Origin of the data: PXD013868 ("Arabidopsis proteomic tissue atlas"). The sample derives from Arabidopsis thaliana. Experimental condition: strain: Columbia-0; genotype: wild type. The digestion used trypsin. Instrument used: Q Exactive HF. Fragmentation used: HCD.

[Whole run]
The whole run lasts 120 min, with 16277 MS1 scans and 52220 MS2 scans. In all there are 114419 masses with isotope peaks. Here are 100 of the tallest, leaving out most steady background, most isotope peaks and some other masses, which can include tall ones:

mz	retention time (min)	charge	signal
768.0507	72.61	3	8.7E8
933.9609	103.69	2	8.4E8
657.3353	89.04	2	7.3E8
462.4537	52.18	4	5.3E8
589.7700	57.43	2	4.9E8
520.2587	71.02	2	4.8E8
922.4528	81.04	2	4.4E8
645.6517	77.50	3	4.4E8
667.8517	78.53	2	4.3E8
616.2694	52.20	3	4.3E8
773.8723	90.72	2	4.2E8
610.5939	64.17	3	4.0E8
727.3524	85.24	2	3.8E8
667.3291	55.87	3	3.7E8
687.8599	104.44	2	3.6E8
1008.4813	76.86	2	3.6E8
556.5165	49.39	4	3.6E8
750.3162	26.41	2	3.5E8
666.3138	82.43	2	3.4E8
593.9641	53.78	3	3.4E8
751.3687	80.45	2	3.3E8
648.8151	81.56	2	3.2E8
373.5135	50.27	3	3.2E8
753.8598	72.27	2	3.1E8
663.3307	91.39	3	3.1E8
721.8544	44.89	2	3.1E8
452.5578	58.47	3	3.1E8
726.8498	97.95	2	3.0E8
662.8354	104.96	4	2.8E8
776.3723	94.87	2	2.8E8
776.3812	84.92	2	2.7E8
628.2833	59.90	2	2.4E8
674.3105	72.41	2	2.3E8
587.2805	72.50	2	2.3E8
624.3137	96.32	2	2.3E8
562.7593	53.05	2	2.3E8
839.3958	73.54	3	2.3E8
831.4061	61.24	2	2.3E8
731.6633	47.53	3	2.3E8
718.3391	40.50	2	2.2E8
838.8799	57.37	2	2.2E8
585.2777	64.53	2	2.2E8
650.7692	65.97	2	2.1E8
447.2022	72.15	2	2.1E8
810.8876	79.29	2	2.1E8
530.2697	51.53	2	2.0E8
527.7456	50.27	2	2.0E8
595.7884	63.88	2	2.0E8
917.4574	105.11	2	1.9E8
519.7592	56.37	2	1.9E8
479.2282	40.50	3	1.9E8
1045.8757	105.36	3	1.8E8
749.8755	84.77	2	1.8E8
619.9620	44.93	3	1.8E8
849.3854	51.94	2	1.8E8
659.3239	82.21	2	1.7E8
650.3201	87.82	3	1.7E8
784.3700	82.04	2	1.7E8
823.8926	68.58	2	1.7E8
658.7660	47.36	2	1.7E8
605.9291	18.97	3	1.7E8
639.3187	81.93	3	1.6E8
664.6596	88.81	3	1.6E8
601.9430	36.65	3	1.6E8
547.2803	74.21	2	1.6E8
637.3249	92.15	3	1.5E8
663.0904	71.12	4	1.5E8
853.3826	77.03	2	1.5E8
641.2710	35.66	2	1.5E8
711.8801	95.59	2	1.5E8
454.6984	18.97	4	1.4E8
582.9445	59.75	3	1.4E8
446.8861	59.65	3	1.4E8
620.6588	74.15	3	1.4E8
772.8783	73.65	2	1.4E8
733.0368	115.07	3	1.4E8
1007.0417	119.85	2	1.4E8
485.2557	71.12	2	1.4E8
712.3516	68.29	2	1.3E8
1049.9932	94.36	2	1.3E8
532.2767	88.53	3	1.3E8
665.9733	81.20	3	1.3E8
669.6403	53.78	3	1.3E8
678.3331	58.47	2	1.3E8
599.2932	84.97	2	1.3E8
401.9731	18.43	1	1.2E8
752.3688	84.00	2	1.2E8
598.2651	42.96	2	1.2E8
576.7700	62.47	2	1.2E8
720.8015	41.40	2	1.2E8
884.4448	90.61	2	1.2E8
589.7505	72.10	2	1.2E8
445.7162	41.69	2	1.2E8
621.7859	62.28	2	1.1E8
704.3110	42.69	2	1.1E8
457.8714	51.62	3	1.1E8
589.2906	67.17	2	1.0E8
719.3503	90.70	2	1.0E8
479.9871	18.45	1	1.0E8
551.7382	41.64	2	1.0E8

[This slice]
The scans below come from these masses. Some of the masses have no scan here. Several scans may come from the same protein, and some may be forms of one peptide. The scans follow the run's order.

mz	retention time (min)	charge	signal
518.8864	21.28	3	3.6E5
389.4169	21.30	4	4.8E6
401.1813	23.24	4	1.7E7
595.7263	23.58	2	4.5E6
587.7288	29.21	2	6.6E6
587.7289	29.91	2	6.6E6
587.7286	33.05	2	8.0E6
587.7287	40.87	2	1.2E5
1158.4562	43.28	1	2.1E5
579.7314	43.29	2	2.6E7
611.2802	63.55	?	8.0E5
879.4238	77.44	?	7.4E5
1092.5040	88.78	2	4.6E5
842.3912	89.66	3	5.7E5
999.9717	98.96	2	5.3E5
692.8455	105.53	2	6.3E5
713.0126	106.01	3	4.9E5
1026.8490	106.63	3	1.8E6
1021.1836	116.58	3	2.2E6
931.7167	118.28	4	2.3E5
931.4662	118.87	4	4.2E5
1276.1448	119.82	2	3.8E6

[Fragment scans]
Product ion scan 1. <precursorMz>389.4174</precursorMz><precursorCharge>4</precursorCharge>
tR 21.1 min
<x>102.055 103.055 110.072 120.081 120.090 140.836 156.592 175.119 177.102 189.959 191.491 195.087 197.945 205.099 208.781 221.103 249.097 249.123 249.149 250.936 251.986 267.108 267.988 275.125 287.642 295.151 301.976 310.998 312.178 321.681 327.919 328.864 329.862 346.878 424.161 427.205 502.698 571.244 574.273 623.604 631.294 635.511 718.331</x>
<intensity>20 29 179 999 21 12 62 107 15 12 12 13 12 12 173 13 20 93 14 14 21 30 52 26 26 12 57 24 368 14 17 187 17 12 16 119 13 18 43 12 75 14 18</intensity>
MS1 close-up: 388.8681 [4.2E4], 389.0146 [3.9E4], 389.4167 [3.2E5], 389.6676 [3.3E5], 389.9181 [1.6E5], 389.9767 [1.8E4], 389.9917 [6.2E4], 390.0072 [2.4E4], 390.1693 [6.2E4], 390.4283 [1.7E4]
Fragment ions:
m/z 175.12: y1
m/z 312.18: y2
m/z 156.59: y2²⁺
m/z 427.21: y3
m/z 574.27: y4
m/z 287.64: y4²⁺
m/z 631.29: y5
m/z 718.33: y6
m/z 571.24: y10²⁺
m/z 295.15: y2-NH3
m/z 205.10: y3-H2O²⁺
m/z 249.12: a2
m/z 195.09: internal HG
m/z 249.10: internal EH-H2O
m/z 267.11: internal EH
m/z 275.13: internal HH
m/z 102.06: imm. E
m/z 110.07: imm. H
m/z 120.08: imm. F
Ranked matches:
* FEHHGNDSGFDHR	confident
Protein: E3 ubiquitin-protein ligase APD2 (APD2, Q6DBH0)

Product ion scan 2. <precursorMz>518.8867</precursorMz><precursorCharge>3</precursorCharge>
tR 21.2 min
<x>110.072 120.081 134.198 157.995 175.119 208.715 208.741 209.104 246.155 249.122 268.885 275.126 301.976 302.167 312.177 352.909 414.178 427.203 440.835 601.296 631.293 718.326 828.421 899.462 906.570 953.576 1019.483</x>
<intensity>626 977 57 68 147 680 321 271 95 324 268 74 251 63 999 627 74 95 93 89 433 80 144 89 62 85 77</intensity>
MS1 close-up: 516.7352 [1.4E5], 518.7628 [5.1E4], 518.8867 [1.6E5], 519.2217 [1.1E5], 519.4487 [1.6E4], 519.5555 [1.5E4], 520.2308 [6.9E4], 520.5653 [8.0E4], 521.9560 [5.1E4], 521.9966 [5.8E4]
The same neutral mass as scan 1, in a different charge state and at about the same time. The peaks in common include scan 1's y1, y2, y3, y5 and y6.
Fragment ions:
m/z 175.12: y1
m/z 312.18: y2
m/z 427.20: y3
m/z 631.29: y5
m/z 718.33: y6
m/z 414.18: b3
m/z 249.12: a2
m/z 275.13: internal HH
m/z 110.07: imm. H
m/z 120.08: imm. F
Ranked matches:
* FEHHGNDSGFDHR	confident
Protein: E3 ubiquitin-protein ligase APD2 (APD2, Q6DBH0)

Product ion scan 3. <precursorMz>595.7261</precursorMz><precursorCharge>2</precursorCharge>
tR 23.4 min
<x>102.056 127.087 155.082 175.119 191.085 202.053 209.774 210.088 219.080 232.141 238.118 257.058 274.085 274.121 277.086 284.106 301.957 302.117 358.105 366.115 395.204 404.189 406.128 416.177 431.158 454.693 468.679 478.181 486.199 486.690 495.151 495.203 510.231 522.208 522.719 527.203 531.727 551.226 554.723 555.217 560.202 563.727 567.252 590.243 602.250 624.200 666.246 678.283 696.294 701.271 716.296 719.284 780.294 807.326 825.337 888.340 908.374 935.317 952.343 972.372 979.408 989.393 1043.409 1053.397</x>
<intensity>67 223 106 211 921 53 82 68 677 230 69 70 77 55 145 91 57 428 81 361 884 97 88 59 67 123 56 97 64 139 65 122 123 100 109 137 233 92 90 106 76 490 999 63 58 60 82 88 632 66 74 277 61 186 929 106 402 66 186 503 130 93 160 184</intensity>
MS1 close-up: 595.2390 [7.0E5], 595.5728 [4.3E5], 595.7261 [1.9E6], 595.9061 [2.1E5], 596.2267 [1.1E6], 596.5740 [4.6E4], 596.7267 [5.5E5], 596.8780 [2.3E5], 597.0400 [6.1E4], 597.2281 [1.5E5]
Fragment ions:
m/z 175.12: y1
m/z 232.14: y2
m/z 395.20: y3
m/z 510.23: y4
m/z 567.25: y5
m/z 696.29: y6
m/z 825.34: y7
m/z 972.37: y8
m/z 486.69: y8²⁺
m/z 1043.41: y9
m/z 522.21: y9²⁺
m/z 219.08: b2
m/z 366.12: b3
m/z 624.20: b5
m/z 678.28: y6-H2O
m/z 807.33: y7-H2O
m/z 908.37: y8-CH4SO
m/z 454.69: y8-CH4SO²⁺
m/z 478.18: y8-NH3²⁺
m/z 979.41: y9-CH4SO
m/z 155.08: b2-CH4SO
m/z 302.12: b3-CH4SO
m/z 431.16: b4-CH4SO
m/z 560.20: b5-CH4SO
m/z 191.09: a2
m/z 563.73: precursor-CH4SO²⁺
m/z 277.09: internal M(ox)E
m/z 406.13: internal M(ox)EE
m/z 102.06: imm. E
Ranked matches:
* M(ox)AM(ox)EEGDYGR	confident
Protein: hypothetical protein (At2g47340, A0A5S9X7S2)

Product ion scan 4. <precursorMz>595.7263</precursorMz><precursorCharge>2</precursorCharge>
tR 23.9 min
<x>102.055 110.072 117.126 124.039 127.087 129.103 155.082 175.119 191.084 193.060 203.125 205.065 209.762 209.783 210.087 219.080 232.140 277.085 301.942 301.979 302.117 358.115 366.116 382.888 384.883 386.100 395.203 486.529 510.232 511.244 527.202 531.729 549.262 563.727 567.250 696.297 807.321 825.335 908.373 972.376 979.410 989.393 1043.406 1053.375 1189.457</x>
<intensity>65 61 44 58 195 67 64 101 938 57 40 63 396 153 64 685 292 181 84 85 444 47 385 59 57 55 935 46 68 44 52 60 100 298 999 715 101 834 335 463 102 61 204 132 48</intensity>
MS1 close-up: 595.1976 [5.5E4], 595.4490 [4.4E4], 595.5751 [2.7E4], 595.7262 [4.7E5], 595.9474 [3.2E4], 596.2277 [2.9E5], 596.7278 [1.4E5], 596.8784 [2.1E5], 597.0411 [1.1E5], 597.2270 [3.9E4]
Same precursor as scan 3. Shared peaks include that scan's y2, y3, y4, y5, y6, y7, y8 and y9.
Fragment ions:
m/z 175.12: y1
m/z 232.14: y2
m/z 395.20: y3
m/z 510.23: y4
m/z 567.25: y5
m/z 696.30: y6
m/z 825.34: y7
m/z 972.38: y8
m/z 1043.41: y9
m/z 219.08: b2
m/z 366.12: b3
m/z 807.32: y7-H2O
m/z 908.37: y8-CH4SO
m/z 979.41: y9-CH4SO
m/z 155.08: b2-CH4SO
m/z 302.12: b3-CH4SO
m/z 191.08: a2
m/z 563.73: precursor-CH4SO²⁺
m/z 277.09: internal M(ox)E
m/z 102.06: imm. E
Ranked matches:
* M(ox)AM(ox)EEGDYGR	confident
Protein: hypothetical protein (At2g47340, A0A5S9X7S2)

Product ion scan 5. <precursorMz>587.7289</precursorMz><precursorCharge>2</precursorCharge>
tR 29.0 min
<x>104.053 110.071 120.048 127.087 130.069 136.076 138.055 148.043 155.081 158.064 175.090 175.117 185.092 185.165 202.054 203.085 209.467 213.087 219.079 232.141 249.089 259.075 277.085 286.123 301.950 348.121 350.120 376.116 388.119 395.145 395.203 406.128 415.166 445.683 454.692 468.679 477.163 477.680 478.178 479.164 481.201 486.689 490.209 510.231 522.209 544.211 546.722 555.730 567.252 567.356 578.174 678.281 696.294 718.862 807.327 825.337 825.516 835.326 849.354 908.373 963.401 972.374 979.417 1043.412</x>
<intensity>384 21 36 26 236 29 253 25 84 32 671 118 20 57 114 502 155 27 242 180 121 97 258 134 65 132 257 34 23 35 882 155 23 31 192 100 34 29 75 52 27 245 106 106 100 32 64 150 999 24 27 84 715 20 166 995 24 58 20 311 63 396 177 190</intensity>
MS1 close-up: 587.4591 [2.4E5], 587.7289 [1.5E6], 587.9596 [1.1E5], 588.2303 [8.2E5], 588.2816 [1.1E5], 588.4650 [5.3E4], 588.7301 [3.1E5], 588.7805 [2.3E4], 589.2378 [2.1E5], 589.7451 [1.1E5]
Relative to scan 3, the neutral mass is about 15.99 Da lighter. The peaks in common include that scan's y4, y5, y6, y7, y8, y8²⁺, y9 and y9²⁺. Moved by the same mass: scan 3's b2 to 203.09, b3 to 350.12.
Fragment ions:
m/z 175.12: y1
m/z 232.14: y2
m/z 395.20: y3
m/z 510.23: y4
m/z 567.25: y5
m/z 696.29: y6
m/z 825.34: y7
m/z 972.37: y8
m/z 486.69: y8²⁺
m/z 1043.41: y9
m/z 522.21: y9²⁺
m/z 203.09: b2
m/z 350.12: b3
m/z 479.16: b4
m/z 678.28: y6-H2O
m/z 807.33: y7-H2O
m/z 908.37: y8-CH4SO
m/z 454.69: y8-CH4SO²⁺
m/z 477.68: y8-H2O²⁺
m/z 478.18: y8-NH3²⁺
m/z 979.42: y9-CH4SO
m/z 490.21: y9-CH4SO²⁺
m/z 286.12: b3-CH4SO
m/z 415.17: b4-CH4SO
m/z 544.21: b5-CH4SO
m/z 175.09: a2
m/z 555.73: precursor-CH4SO²⁺
m/z 219.08: internal AM(ox)
m/z 249.09: internal M(ox)E-CO
m/z 259.08: internal M(ox)E-H2O
m/z 277.09: internal M(ox)E
m/z 348.12: internal AM(ox)E
m/z 388.12: internal M(ox)EE-H2O
m/z 406.13: internal M(ox)EE
m/z 477.16: internal AM(ox)EE
m/z 104.05: imm. M
m/z 136.08: imm. Y
Ranked matches:
* MAM(ox)EEGDYGR	confident
Protein: hypothetical protein (At2g47340, A0A5S9X7S2)

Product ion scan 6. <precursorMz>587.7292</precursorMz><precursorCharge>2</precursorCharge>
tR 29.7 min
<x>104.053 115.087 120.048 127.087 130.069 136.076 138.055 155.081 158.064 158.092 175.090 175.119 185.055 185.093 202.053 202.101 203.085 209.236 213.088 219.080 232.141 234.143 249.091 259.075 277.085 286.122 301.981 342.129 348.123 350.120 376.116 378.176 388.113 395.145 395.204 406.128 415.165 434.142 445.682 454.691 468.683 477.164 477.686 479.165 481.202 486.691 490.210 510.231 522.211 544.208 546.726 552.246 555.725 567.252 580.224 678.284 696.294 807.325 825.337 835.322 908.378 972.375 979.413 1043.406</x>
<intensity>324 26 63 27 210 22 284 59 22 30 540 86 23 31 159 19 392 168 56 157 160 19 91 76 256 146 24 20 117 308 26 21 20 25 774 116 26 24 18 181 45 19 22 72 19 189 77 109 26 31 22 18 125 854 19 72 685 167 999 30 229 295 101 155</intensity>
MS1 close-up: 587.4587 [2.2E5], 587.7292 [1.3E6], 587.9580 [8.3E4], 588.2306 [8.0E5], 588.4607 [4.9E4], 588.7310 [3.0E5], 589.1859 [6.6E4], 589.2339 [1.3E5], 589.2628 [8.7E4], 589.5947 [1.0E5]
Same precursor as scan 5. Recurring here: that scan's y4, y5, y6, y7, y8, y8²⁺, y9 and y9²⁺.
Fragment ions:
m/z 175.12: y1
m/z 232.14: y2
m/z 395.20: y3
m/z 510.23: y4
m/z 567.25: y5
m/z 696.29: y6
m/z 825.34: y7
m/z 972.38: y8
m/z 486.69: y8²⁺
m/z 1043.41: y9
m/z 522.21: y9²⁺
m/z 203.09: b2
m/z 350.12: b3
m/z 479.17: b4
m/z 158.09: y1-NH3
m/z 378.18: y3-NH3
m/z 678.28: y6-H2O
m/z 807.33: y7-H2O
m/z 908.38: y8-CH4SO
m/z 454.69: y8-CH4SO²⁺
m/z 477.69: y8-H2O²⁺
m/z 979.41: y9-CH4SO
m/z 490.21: y9-CH4SO²⁺
m/z 286.12: b3-CH4SO
m/z 415.17: b4-CH4SO
m/z 544.21: b5-CH4SO
m/z 175.09: a2
m/z 555.73: precursor-CH4SO²⁺
m/z 219.08: internal AM(ox)
m/z 249.09: internal M(ox)E-CO
m/z 259.08: internal M(ox)E-H2O
m/z 277.09: internal M(ox)E
m/z 348.12: internal AM(ox)E
m/z 406.13: internal M(ox)EE
m/z 477.16: internal AM(ox)EE
m/z 104.05: imm. M
m/z 136.08: imm. Y
Ranked matches:
* MAM(ox)EEGDYGR	confident
Protein: hypothetical protein (At2g47340, A0A5S9X7S2)

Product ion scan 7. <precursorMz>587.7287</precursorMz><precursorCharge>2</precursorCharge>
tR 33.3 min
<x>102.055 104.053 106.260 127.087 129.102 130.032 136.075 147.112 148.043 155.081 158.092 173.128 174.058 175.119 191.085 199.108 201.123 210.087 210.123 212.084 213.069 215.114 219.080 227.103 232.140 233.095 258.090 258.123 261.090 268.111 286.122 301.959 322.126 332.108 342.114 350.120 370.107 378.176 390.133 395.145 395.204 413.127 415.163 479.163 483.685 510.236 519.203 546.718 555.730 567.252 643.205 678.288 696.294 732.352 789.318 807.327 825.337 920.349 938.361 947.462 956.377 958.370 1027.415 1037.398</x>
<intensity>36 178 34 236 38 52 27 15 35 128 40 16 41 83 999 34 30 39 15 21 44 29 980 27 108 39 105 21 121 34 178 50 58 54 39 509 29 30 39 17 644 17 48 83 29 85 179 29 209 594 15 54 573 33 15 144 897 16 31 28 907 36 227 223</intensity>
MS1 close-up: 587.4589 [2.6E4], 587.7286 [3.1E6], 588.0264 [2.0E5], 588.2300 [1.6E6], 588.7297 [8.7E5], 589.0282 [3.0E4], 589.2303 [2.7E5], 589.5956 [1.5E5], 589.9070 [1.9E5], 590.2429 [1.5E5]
Same precursor as scan 5, but 4 min later. A modification may sit on another residue here, which would move the fragments between the two sites. Shared peaks include scan 5's b4, y1, y2, y3, y4, y5, y6 and y7.
Fragment ions:
m/z 175.12: y1
m/z 232.14: y2
m/z 395.20: y3
m/z 510.24: y4
m/z 567.25: y5
m/z 696.29: y6
m/z 825.34: y7
m/z 956.38: y8
m/z 1027.42: y9
m/z 219.08: b2
m/z 350.12: b3
m/z 479.16: b4
m/z 158.09: y1-NH3
m/z 215.11: y2-NH3
m/z 378.18: y3-NH3
m/z 678.29: y6-H2O
m/z 807.33: y7-H2O
m/z 938.36: y8-H2O
m/z 155.08: b2-CH4SO
m/z 286.12: b3-CH4SO
m/z 332.11: b3-H2O
m/z 415.16: b4-CH4SO
m/z 191.09: a2
m/z 322.13: a3
m/z 555.73: precursor-CH4SO²⁺
m/z 233.10: internal ME-CO
m/z 261.09: internal ME
m/z 390.13: internal MEE
m/z 102.06: imm. E
m/z 104.05: imm. M
m/z 136.08: imm. Y
Ranked matches:
* M(ox)AMEEGDYGR	confident
Protein: hypothetical protein (At2g47340, A0A5S9X7S2)

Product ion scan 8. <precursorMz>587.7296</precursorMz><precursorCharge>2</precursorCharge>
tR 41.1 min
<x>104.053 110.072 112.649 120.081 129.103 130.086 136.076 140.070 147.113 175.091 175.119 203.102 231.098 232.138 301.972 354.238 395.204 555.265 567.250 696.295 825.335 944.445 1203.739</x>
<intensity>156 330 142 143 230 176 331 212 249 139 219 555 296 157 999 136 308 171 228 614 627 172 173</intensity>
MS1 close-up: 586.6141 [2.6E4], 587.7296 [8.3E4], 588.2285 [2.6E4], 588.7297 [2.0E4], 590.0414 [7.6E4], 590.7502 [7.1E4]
The same precursor as scan 6, but 11 min later. Recurring here: that scan's y1, y2, y3, y5, y6 and y7.
Fragment ions:
m/z 175.12: y1
m/z 232.14: y2
m/z 395.20: y3
m/z 567.25: y5
m/z 696.30: y6
m/z 825.34: y7
m/z 175.09: a2
m/z 104.05: imm. M
m/z 136.08: imm. Y
Ranked matches:
* MAM(ox)EEGDYGR	possible
* M(ox)AMEEGDYGR	possible
Protein: hypothetical protein (At2g47340, A0A5S9X7S2)

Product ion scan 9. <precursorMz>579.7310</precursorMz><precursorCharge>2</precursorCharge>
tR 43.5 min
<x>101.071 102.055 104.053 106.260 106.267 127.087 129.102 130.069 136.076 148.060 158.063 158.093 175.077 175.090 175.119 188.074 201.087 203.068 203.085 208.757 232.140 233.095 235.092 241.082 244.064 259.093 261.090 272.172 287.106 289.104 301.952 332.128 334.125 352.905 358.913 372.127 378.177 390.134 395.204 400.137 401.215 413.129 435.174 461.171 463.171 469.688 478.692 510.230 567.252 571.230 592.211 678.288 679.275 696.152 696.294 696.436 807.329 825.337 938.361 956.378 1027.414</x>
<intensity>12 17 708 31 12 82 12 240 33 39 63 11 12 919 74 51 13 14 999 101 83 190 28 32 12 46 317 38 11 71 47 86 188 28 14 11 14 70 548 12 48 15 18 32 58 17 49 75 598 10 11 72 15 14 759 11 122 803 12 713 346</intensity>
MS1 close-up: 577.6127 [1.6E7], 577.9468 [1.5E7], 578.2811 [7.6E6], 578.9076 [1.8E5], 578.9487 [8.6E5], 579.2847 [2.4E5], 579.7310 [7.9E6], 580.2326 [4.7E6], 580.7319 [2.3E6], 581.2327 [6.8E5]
Compared with scan 7, the neutral mass is about 16.00 Da lighter. Recurring here: scan 7's y2, y3, y4, y5, y6, y7, y8 and y9. Shifted by that mass: scan 7's b2 to 203.09, b3 to 334.13, b4 to 463.17.
Fragment ions:
m/z 175.12: y1
m/z 232.14: y2
m/z 395.20: y3
m/z 510.23: y4
m/z 567.25: y5
m/z 696.29: y6
m/z 825.34: y7
m/z 956.38: y8
m/z 478.69: y8²⁺
m/z 1027.41: y9
m/z 203.09: b2
m/z 334.13: b3
m/z 463.17: b4
m/z 592.21: b5
m/z 158.09: y1-NH3
m/z 378.18: y3-NH3
m/z 678.29: y6-H2O
m/z 807.33: y7-H2O
m/z 938.36: y8-H2O
m/z 469.69: y8-H2O²⁺
m/z 175.09: a2
m/z 435.17: a4
m/z 233.10: internal ME-CO
m/z 241.08: internal EE-H2O
m/z 259.09: internal EE
m/z 261.09: internal ME
m/z 332.13: internal AME
m/z 390.13: internal MEE
m/z 461.17: internal AMEE
m/z 102.06: imm. E
m/z 104.05: imm. M
m/z 136.08: imm. Y
Ranked matches:
* MAMEEGDYGR	confident
Protein: hypothetical protein (At2g47340, A0A5S9X7S2)

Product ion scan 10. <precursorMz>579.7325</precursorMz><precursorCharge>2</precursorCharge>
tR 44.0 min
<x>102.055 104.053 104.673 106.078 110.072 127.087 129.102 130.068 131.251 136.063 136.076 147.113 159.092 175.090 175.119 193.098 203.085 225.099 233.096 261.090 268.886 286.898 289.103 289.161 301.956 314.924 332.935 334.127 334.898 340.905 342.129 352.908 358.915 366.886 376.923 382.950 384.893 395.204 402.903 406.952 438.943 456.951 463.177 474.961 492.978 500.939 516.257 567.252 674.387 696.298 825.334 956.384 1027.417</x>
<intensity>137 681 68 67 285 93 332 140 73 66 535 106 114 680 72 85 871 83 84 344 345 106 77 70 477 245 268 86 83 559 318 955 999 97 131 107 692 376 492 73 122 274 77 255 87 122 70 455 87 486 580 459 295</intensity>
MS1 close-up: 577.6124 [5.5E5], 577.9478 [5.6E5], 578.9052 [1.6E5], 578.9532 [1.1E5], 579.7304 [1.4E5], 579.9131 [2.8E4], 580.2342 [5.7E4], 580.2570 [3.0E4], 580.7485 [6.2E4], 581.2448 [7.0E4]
Same precursor as scan 9. Recurring here: that scan's b4, y1, y3, y5, y6, y7, y8 and y9.
Fragment ions:
m/z 175.12: y1
m/z 395.20: y3
m/z 567.25: y5
m/z 696.30: y6
m/z 825.33: y7
m/z 956.38: y8
m/z 1027.42: y9
m/z 203.09: b2
m/z 334.13: b3
m/z 463.18: b4
m/z 175.09: a2
m/z 102.06: imm. E
m/z 104.05: imm. M
m/z 136.08: imm. Y
Ranked matches:
* MAMEEGDYGR	confident
Protein: hypothetical protein (At2g47340, A0A5S9X7S2)

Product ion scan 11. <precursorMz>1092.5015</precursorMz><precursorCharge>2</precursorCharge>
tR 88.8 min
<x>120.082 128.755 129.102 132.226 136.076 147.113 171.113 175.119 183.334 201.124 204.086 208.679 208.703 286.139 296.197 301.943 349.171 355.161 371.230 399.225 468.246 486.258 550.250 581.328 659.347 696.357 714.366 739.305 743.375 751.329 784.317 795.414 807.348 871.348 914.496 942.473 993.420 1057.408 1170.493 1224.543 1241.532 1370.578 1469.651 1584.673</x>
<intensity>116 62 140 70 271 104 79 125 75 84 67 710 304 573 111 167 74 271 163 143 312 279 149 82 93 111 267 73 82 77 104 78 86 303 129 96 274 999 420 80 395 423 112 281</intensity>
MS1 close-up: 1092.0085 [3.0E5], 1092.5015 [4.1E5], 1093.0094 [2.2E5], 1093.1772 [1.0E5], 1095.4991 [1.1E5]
Fragment ions:
m/z 147.11: y1
m/z 349.17: y3
m/z 550.25: y5
m/z 784.32: y7
m/z 871.35: y8
m/z 1057.41: y10
m/z 1170.49: y11
m/z 1241.53: y12
m/z 1370.58: y13
m/z 1469.65: y14
m/z 1584.67: y15
m/z 171.11: b2
m/z 286.14: b3
m/z 399.23: b4
m/z 486.26: b5
m/z 714.37: b7
m/z 942.47: b9
m/z 129.10: y1-H2O
m/z 807.35: y8-CH4SO
m/z 993.42: y10-CH4SO
m/z 468.25: b5-H2O
m/z 581.33: b6-H2O
m/z 696.36: b7-H2O
m/z 371.23: a4
m/z 201.12: internal LS
Ranked matches:
* LGDLSIDVEALGESSM(ox)SNSDK picked at isotope +1	confident
Protein: Probable protein arginine N-methyltransferase 3 (PRMT3, Q0WVD6)

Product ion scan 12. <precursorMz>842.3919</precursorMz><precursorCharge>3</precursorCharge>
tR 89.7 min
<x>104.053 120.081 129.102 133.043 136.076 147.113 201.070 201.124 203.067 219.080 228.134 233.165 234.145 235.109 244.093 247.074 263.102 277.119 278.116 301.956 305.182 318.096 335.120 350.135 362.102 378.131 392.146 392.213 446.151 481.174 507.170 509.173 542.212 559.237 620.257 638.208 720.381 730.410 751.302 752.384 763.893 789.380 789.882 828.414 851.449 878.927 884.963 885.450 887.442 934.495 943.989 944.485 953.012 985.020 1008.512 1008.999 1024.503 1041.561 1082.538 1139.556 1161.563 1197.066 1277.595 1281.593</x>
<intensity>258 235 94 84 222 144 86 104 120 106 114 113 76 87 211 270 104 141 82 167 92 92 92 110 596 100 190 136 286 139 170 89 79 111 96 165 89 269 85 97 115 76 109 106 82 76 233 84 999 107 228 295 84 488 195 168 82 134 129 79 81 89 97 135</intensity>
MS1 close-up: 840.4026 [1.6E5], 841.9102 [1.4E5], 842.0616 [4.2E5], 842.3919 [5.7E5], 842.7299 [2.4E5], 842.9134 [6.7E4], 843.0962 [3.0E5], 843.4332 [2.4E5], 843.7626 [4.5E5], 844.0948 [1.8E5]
Fragment ions:
m/z 147.11: y1
m/z 234.15: y2
m/z 305.18: y3
m/z 392.21: y4
m/z 1024.50: y10
m/z 1161.56: y11
m/z 789.38: y15²⁺
m/z 887.44: y17²⁺
m/z 943.99: y18²⁺
m/z 1008.51: y19²⁺
m/z 1139.56: y21²⁺
m/z 1197.07: y22²⁺
m/z 247.07: b2
m/z 362.10: b3
m/z 509.17: b4
m/z 638.21: b5
m/z 751.30: b6
m/z 129.10: y1-H2O
m/z 878.93: y17-NH3²⁺
m/z 219.08: a2
m/z 481.17: a4
m/z 201.12: internal VT
m/z 235.11: internal DF-CO
m/z 263.10: internal DF
m/z 277.12: internal FE
m/z 278.12: internal YN
m/z 378.13: internal DDF
m/z 392.15: internal DFE
m/z 507.17: internal DDFE
m/z 104.05: imm. M
m/z 120.08: imm. F
m/z 136.08: imm. Y
m/z 789.88: y15²⁺+i
m/z 944.49: y18²⁺+i
Ranked matches:
* MDDFELPVTSIDHYNNGLASASK picked at isotope +1	confident
Protein: E3 ubiquitin-protein ligase JMJ24 (JMJ24, F4HZD1)

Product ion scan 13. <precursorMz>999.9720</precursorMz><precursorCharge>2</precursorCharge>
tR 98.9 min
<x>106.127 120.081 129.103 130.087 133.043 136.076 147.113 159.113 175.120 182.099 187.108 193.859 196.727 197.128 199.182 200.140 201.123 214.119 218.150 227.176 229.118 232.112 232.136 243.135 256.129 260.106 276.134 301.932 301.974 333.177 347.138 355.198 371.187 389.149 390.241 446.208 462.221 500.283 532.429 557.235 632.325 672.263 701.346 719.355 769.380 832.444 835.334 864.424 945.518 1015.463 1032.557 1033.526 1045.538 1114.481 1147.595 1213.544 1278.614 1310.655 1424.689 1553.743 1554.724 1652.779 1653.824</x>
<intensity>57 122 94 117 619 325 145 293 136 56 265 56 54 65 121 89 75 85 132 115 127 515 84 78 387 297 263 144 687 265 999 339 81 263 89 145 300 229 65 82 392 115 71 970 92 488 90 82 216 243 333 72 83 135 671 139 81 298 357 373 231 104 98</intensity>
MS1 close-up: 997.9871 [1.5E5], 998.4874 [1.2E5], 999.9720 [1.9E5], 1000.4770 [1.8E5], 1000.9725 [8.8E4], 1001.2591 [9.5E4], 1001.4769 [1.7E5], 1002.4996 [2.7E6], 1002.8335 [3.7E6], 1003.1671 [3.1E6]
Fragment ions:
m/z 147.11: y1
m/z 218.15: y2
m/z 333.18: y3
m/z 462.22: y4
m/z 632.33: y6
m/z 719.36: y7
m/z 832.44: y8
m/z 945.52: y9
m/z 1032.56: y10
m/z 1147.60: y11
m/z 1310.66: y12
m/z 1424.69: y13
m/z 1553.74: y14
m/z 187.11: b2
m/z 347.14: b3
m/z 446.21: b4
m/z 129.10: y1-H2O
m/z 130.09: y1-NH3
m/z 200.14: y2-H2O
m/z 201.12: y2-NH3
m/z 701.35: y7-H2O
m/z 557.24: b5-H2O
m/z 672.26: b6-NH3
m/z 835.33: b7-NH3
m/z 159.11: a2
m/z 199.18: internal LI-CO
m/z 227.18: internal LI
m/z 229.12: internal VE
m/z 232.11: internal VC(cam)-CO
m/z 243.14: internal LE
m/z 260.11: internal VC(cam)
m/z 389.15: internal C(cam)VE
m/z 133.04: imm. C(cam)
m/z 136.08: imm. Y
Ranked matches:
* SVC(cam)VENYDSLISGLEDAK	confident
Protein: hypothetical protein (At2g47340, A0A5S9X7S2)

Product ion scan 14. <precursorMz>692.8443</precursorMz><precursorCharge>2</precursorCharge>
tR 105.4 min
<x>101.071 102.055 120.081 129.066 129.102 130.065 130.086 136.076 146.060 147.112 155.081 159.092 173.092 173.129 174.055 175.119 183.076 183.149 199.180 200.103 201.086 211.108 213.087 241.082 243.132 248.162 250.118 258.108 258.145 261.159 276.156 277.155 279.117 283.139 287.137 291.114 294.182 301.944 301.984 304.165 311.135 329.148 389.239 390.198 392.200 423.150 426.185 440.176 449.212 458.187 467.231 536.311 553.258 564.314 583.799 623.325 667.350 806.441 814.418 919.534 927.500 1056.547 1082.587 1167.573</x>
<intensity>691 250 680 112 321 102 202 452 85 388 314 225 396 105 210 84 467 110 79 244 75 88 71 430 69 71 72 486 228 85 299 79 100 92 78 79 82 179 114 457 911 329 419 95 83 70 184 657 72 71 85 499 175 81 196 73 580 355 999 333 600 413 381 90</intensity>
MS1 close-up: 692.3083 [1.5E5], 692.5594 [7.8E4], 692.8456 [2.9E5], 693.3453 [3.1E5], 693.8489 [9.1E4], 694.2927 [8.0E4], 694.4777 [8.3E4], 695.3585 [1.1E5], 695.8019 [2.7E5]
Fragment ions:
m/z 147.11: y1
m/z 276.16: y2
m/z 389.24: y3
m/z 536.31: y4
m/z 667.35: y5
m/z 814.42: y6
m/z 927.50: y7
m/z 1056.55: y8
m/z 201.09: b2
m/z 329.15: b3
m/z 458.19: b4
m/z 129.10: y1-H2O
m/z 130.09: y1-NH3
m/z 258.15: y2-H2O
m/z 1167.57: y9-NH3
m/z 583.80: y9-H2O²⁺
m/z 183.08: b2-H2O
m/z 311.14: b3-H2O
m/z 440.18: b4-H2O
m/z 553.26: b5-H2O
m/z 102.06: a1
m/z 173.09: a2
m/z 200.10: internal AQ
m/z 243.13: internal EL
m/z 258.11: internal QE
m/z 261.16: internal LF
m/z 279.12: internal FM
m/z 392.20: internal LFM
m/z 426.19: internal FMF
m/z 101.07: imm. Q
m/z 120.08: imm. F
Ranked matches:
* EAQELFMFLEK	confident
Protein: Glutathione S-transferase U4 (GSTU4, Q9ZW27)

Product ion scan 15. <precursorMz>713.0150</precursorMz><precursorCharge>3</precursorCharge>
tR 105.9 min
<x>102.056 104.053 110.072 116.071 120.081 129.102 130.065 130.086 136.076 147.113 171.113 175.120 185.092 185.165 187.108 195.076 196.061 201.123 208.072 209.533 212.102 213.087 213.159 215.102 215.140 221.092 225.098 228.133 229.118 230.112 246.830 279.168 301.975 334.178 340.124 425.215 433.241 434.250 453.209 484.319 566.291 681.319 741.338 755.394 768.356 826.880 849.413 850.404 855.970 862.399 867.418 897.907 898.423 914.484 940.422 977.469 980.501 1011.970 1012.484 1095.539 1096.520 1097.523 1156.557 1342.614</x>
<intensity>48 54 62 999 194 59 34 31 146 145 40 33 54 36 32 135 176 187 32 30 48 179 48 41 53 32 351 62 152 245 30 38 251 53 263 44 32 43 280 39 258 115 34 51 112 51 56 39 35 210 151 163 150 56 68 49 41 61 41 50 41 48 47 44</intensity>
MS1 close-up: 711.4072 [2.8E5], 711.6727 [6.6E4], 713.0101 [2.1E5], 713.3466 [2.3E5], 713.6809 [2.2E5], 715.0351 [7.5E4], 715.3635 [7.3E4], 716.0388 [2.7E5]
Fragment ions:
m/z 116.07: y1
m/z 230.11: y2
m/z 225.10: b2
m/z 340.12: b3
m/z 453.21: b4
m/z 566.29: b5
m/z 681.32: b6
m/z 768.36: b7
m/z 867.42: b8
m/z 980.50: b9
m/z 1095.54: b10
m/z 826.88: b15²⁺
m/z 862.40: b16²⁺
m/z 212.10: y2-H2O
m/z 213.09: y2-NH3
m/z 849.41: b8-H2O
m/z 425.22: a4
m/z 185.17: internal VI-CO
m/z 187.11: internal SV
m/z 201.12: internal DL-CO
m/z 213.16: internal VI
m/z 228.13: internal LN
m/z 229.12: internal DL
m/z 104.05: imm. M
m/z 110.07: imm. H
Ranked matches:
* SHDLIDSVIDSVHSM(ox)AALNP	confident
Protein: NAD(P)-binding Rossmann-fold superfamily protein (At4g09750, Q9SZ91)

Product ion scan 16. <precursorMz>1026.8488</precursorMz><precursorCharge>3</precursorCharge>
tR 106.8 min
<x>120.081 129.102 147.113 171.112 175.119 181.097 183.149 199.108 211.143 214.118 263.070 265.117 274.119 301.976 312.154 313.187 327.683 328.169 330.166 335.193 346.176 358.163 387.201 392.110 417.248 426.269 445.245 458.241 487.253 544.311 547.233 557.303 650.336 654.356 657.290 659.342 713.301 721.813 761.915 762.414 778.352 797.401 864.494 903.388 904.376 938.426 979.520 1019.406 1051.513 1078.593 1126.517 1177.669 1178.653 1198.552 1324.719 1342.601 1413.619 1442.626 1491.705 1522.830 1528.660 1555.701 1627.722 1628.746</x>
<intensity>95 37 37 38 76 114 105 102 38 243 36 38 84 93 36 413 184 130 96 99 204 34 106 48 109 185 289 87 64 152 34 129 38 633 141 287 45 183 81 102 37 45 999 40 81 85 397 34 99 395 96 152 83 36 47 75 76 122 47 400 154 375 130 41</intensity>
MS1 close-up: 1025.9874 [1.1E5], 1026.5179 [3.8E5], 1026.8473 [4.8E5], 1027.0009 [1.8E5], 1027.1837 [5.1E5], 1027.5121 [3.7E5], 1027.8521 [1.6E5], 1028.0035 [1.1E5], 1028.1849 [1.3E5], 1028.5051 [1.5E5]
Fragment ions:
m/z 175.12: y1
m/z 557.30: y5
m/z 654.36: y6
m/z 327.68: y6²⁺
m/z 864.49: y8
m/z 979.52: y9
m/z 1078.59: y10
m/z 1177.67: y11
m/z 1324.72: y12
m/z 1522.83: y14
m/z 761.92: y14²⁺
m/z 938.43: b9
m/z 1051.51: b10
m/z 1198.55: b11
m/z 657.29: b12²⁺
m/z 1442.63: b13
m/z 721.81: b13²⁺
m/z 1555.70: b14
m/z 778.35: b14²⁺
m/z 346.18: b7-H2O²⁺
m/z 713.30: b13-NH3²⁺
m/z 1491.71: b14-CH4SO
m/z 171.11: internal GL
m/z 181.10: internal PT-H2O
m/z 183.15: internal IP-CO
m/z 199.11: internal PT
m/z 211.14: internal IP
m/z 263.07: internal M(ox)D
m/z 312.15: internal VDP
m/z 358.16: internal DEI
m/z 392.11: internal M(ox)DE
m/z 445.25: internal PTFV
m/z 544.31: internal PTFVV
m/z 659.34: internal PTFVVD
m/z 120.08: imm. F
m/z 762.41: y14²⁺+i
Ranked matches:
* ILHSGNSDNLM(ox)DEIPTFVVDPLPPGLDR picked at isotope +1	confident
Protein: Hydroxyproline O-arabinosyltransferase 3 (HPAT3, Q9FY51)

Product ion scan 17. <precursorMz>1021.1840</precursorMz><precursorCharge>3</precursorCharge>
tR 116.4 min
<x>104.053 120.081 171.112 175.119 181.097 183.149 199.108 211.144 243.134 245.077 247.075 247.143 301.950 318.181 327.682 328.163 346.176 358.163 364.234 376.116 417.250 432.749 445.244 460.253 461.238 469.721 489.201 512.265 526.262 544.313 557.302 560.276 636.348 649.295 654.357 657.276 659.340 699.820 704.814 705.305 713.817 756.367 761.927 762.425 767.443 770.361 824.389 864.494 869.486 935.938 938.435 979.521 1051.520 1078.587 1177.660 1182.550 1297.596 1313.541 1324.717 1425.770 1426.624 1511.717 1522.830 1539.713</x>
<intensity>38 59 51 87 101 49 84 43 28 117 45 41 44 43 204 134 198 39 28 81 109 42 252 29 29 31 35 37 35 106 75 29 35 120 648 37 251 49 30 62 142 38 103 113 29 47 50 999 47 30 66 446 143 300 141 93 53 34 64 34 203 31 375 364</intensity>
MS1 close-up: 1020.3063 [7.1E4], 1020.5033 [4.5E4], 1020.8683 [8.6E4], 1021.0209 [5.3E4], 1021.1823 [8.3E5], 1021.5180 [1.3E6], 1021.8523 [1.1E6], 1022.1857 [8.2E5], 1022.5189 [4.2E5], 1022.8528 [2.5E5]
Fragment ions:
m/z 175.12: y1
m/z 460.25: y4
m/z 557.30: y5
m/z 654.36: y6
m/z 327.68: y6²⁺
m/z 767.44: y7
m/z 864.49: y8
m/z 432.75: y8²⁺
m/z 979.52: y9
m/z 1078.59: y10
m/z 1177.66: y11
m/z 1324.72: y12
m/z 1425.77: y13
m/z 1522.83: y14
m/z 761.93: y14²⁺
m/z 364.23: b3
m/z 824.39: b8
m/z 938.44: b9
m/z 469.72: b9²⁺
m/z 1051.52: b10
m/z 526.26: b10²⁺
m/z 1182.55: b11
m/z 1297.60: b12
m/z 649.30: b12²⁺
m/z 1426.62: b13
m/z 713.82: b13²⁺
m/z 1539.71: b14
m/z 770.36: b14²⁺
m/z 636.35: y6-H2O
m/z 346.18: b7-H2O²⁺
m/z 704.81: b13-H2O²⁺
m/z 705.31: b13-NH3²⁺
m/z 1511.72: a14
m/z 171.11: internal GL
m/z 181.10: internal PT-H2O
m/z 183.15: internal IP-CO
m/z 199.11: internal PT
m/z 211.14: internal IP
m/z 243.13: internal EI
m/z 245.08: internal DE
m/z 247.08: internal MD
m/z 247.14: internal FV
m/z 358.16: internal DEI
m/z 376.12: internal MDE
m/z 445.24: internal PTFV
m/z 461.24: internal FVVD
m/z 489.20: internal LMDE
m/z 544.31: internal PTFVV
m/z 659.34: internal PTFVVD
m/z 104.05: imm. M
m/z 120.08: imm. F
m/z 762.43: y14²⁺+i
Ranked matches:
* ILHSGNSDNLMDEIPTFVVDPLPPGLDR	confident
Protein: Hydroxyproline O-arabinosyltransferase 3 (HPAT3, Q9FY51)

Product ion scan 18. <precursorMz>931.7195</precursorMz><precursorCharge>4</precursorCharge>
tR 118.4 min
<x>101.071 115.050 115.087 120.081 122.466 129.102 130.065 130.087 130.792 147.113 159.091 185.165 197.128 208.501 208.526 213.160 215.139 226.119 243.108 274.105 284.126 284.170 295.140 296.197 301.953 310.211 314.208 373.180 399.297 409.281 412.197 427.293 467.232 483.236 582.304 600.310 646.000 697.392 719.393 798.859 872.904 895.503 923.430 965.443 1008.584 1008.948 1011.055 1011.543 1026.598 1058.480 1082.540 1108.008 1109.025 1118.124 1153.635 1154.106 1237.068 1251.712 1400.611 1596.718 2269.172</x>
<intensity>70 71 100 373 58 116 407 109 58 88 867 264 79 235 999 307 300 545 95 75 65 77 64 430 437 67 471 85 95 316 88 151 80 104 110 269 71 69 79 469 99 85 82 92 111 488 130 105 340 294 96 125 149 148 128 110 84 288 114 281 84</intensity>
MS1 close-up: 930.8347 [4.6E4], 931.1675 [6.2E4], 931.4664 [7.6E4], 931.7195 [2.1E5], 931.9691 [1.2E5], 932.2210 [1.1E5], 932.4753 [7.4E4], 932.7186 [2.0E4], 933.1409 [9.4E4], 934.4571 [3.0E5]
Fragment ions:
m/z 147.11: y1
m/z 284.17: y2
m/z 965.44: y8
m/z 1400.61: y12
m/z 1596.72: y14
m/z 798.86: y14²⁺
m/z 1008.95: y18²⁺
m/z 1058.48: y19²⁺
m/z 1108.01: y20²⁺
m/z 213.16: b2
m/z 314.21: b3
m/z 427.29: b4
m/z 1026.60: b10
m/z 1251.71: b12
m/z 129.10: y1-H2O
m/z 130.09: y1-NH3
m/z 296.20: b3-H2O
m/z 409.28: b4-H2O
m/z 895.50: b9-H2O
m/z 1008.58: b10-H2O
m/z 185.17: a2
m/z 399.30: a4
m/z 115.05: internal GG
m/z 197.13: internal PV
m/z 215.14: internal IT
m/z 226.12: internal PQ
m/z 274.11: internal GDT
m/z 412.20: internal PQW
m/z 483.24: internal PQWA
m/z 582.30: internal PQWAV
m/z 600.31: internal PQFGGL
m/z 101.07: imm. Q
m/z 120.08: imm. F
m/z 159.09: imm. W
Ranked matches:
* VITLPQFGGLPQWAVVGDTFPVGC(cam)AFDESNVHHK picked at isotope +1	possible
* VLTLPQFGGLPQWAVVGDTFPVGC(cam)AFDESNVHHK picked at isotope +1	possible
Protein: Inositol oxygenase 4 (MIOX4, Q8H1S0) (or a close relative)

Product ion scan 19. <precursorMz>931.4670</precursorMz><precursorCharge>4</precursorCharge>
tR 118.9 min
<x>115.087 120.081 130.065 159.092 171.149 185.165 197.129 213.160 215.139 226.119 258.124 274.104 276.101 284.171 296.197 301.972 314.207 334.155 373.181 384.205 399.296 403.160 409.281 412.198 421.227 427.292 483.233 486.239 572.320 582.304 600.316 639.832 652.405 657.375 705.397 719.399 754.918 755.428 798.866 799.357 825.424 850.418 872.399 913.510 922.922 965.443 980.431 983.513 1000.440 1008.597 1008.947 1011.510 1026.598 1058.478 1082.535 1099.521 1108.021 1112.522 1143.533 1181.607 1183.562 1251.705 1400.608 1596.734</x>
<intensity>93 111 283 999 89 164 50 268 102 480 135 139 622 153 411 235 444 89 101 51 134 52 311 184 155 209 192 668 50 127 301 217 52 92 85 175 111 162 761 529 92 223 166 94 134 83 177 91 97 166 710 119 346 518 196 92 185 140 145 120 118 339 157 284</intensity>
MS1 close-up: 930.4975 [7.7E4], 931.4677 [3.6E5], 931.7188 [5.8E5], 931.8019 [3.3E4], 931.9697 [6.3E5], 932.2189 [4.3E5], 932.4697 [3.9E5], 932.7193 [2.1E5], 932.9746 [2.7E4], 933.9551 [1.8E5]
Fragment ions:
m/z 284.17: y2
m/z 421.23: y3
m/z 850.42: y7
m/z 965.44: y8
m/z 483.23: y8²⁺
m/z 1112.52: y9
m/z 1183.56: y10
m/z 1400.61: y12
m/z 1596.73: y14
m/z 798.87: y14²⁺
m/z 872.40: y15²⁺
m/z 922.92: y16²⁺
m/z 980.43: y17²⁺
m/z 1008.95: y18²⁺
m/z 1058.48: y19²⁺
m/z 1108.02: y20²⁺
m/z 1143.53: y21²⁺
m/z 1099.52: y30³⁺
m/z 213.16: b2
m/z 314.21: b3
m/z 427.29: b4
m/z 652.41: b6
m/z 913.51: b9
m/z 1026.60: b10
m/z 1251.71: b12
m/z 1000.44: y18-NH3²⁺
m/z 296.20: b3-H2O
m/z 409.28: b4-H2O
m/z 1008.60: b10-H2O
m/z 185.17: a2
m/z 399.30: a4
m/z 197.13: internal PV
m/z 215.14: internal IT
m/z 226.12: internal PQ
m/z 258.12: internal WA
m/z 274.10: internal GDT
m/z 412.20: internal PQW
m/z 582.30: internal PQWAV
m/z 600.32: internal PQFGGL
m/z 120.08: imm. F
m/z 159.09: imm. W
Ranked matches:
* VITLPQFGGLPQWAVVGDTFPVGC(cam)AFDESNVHHK	possible
* VLTLPQFGGLPQWAVVGDTFPVGC(cam)AFDESNVHHK	possible
Protein: Inositol oxygenase 4 (MIOX4, Q8H1S0) (or a close relative)

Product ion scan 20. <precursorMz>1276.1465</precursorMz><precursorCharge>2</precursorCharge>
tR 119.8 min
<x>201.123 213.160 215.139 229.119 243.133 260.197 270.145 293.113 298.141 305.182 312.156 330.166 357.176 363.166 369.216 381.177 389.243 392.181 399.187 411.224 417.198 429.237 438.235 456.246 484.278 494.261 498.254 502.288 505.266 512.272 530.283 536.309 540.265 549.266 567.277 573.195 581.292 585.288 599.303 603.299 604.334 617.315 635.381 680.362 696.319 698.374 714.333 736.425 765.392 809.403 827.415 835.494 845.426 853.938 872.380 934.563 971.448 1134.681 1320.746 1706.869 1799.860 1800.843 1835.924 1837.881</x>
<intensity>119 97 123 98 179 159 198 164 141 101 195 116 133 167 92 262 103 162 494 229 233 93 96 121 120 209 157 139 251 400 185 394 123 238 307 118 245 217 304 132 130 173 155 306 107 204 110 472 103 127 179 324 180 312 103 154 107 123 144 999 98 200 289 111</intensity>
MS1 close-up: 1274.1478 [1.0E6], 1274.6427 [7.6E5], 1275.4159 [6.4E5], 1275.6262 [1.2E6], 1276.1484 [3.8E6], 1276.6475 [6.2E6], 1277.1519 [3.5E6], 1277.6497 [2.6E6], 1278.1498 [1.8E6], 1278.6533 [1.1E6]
Fragment ions:
m/z 260.20: y2
m/z 389.24: y3
m/z 536.31: y4
m/z 635.38: y5
m/z 736.43: y6
m/z 835.49: y7
m/z 934.56: y8
m/z 1134.68: y10
m/z 1320.75: y12
m/z 1706.87: y15
m/z 853.94: y15²⁺
m/z 1835.92: y16
m/z 243.13: b2
m/z 330.17: b3
m/z 417.20: b4
m/z 530.28: b5
m/z 617.32: b6
m/z 845.43: b8
m/z 312.16: b3-H2O
m/z 399.19: b4-H2O
m/z 512.27: b5-H2O
m/z 599.30: b6-H2O
m/z 698.37: b7-H2O
m/z 827.42: b8-H2O
m/z 215.14: a2
m/z 502.29: a5
m/z 201.12: internal IS
m/z 213.16: internal LV
m/z 229.12: internal VE
m/z 429.24: internal LSVE
m/z 573.20: internal PC(cam)EGE
Ranked matches:
* EISSLSVEPC(cam)EGESLVVTVFEIK	confident
Protein: Uncharacterized protein (DL4070W, F4JKZ9)

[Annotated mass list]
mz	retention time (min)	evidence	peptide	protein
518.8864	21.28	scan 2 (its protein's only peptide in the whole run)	FEHHGNDSGFDHR	APD2 (rests on one peptide)
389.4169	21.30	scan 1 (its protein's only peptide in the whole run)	FEHHGNDSGFDHR	APD2 (rests on one peptide)
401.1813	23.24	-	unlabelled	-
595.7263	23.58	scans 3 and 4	M(ox)AM(ox)EEGDYGR	hypothetical protein (A0A5S9X7S2)
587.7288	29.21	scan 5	MAM(ox)EEGDYGR	hypothetical protein (A0A5S9X7S2)
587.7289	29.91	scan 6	MAM(ox)EEGDYGR	hypothetical protein (A0A5S9X7S2)
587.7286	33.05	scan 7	M(ox)AMEEGDYGR	hypothetical protein (A0A5S9X7S2)
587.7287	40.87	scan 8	MAM(ox)EEGDYGR (site uncertain)	hypothetical protein (A0A5S9X7S2)
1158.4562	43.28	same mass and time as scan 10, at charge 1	MAMEEGDYGR	hypothetical protein (A0A5S9X7S2)
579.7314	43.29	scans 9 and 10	MAMEEGDYGR	hypothetical protein (A0A5S9X7S2)
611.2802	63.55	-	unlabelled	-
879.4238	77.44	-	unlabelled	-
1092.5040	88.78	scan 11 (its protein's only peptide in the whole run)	LGDLSIDVEALGESSM(ox)SNSDK picked at isotope +1	PRMT3 (rests on one peptide)
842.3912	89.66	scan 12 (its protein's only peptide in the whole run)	MDDFELPVTSIDHYNNGLASASK picked at isotope +1	JMJ24 (rests on one peptide)
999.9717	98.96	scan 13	SVC(cam)VENYDSLISGLEDAK	hypothetical protein (A0A5S9X7S2)
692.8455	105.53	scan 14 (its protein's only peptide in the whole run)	EAQELFMFLEK	GSTU4 (rests on one peptide)
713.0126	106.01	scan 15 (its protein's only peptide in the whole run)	SHDLIDSVIDSVHSM(ox)AALNP	NAD(P)-binding Rossmann-fold superfamily protein (Q9SZ91) (rests on one peptide)
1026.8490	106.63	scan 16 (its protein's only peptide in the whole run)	ILHSGNSDNLM(ox)DEIPTFVVDPLPPGLDR picked at isotope +1	HPAT3 (rests on one peptide)
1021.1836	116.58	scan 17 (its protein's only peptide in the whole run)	ILHSGNSDNLMDEIPTFVVDPLPPGLDR	HPAT3 (rests on one peptide)
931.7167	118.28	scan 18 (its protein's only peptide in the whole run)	VITLPQFGGLPQWAVVGDTFPVGC(cam)AFDESNVHHK picked at isotope +1 (I or L uncertain)	MIOX4 (or a close relative) (rests on one peptide)
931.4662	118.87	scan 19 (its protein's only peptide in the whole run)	VITLPQFGGLPQWAVVGDTFPVGC(cam)AFDESNVHHK (I or L uncertain)	MIOX4 (or a close relative) (rests on one peptide)
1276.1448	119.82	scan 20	EISSLSVEPC(cam)EGESLVVTVFEIK	Uncharacterized protein (F4JKZ9)

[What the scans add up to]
- Scans 3, 4, 5, 6, 7, 8, 9, 10 and 13: 2 peptides of hypothetical protein (At2g47340, A0A5S9X7S2). These scans cover residues 202-229 of its 282 residues.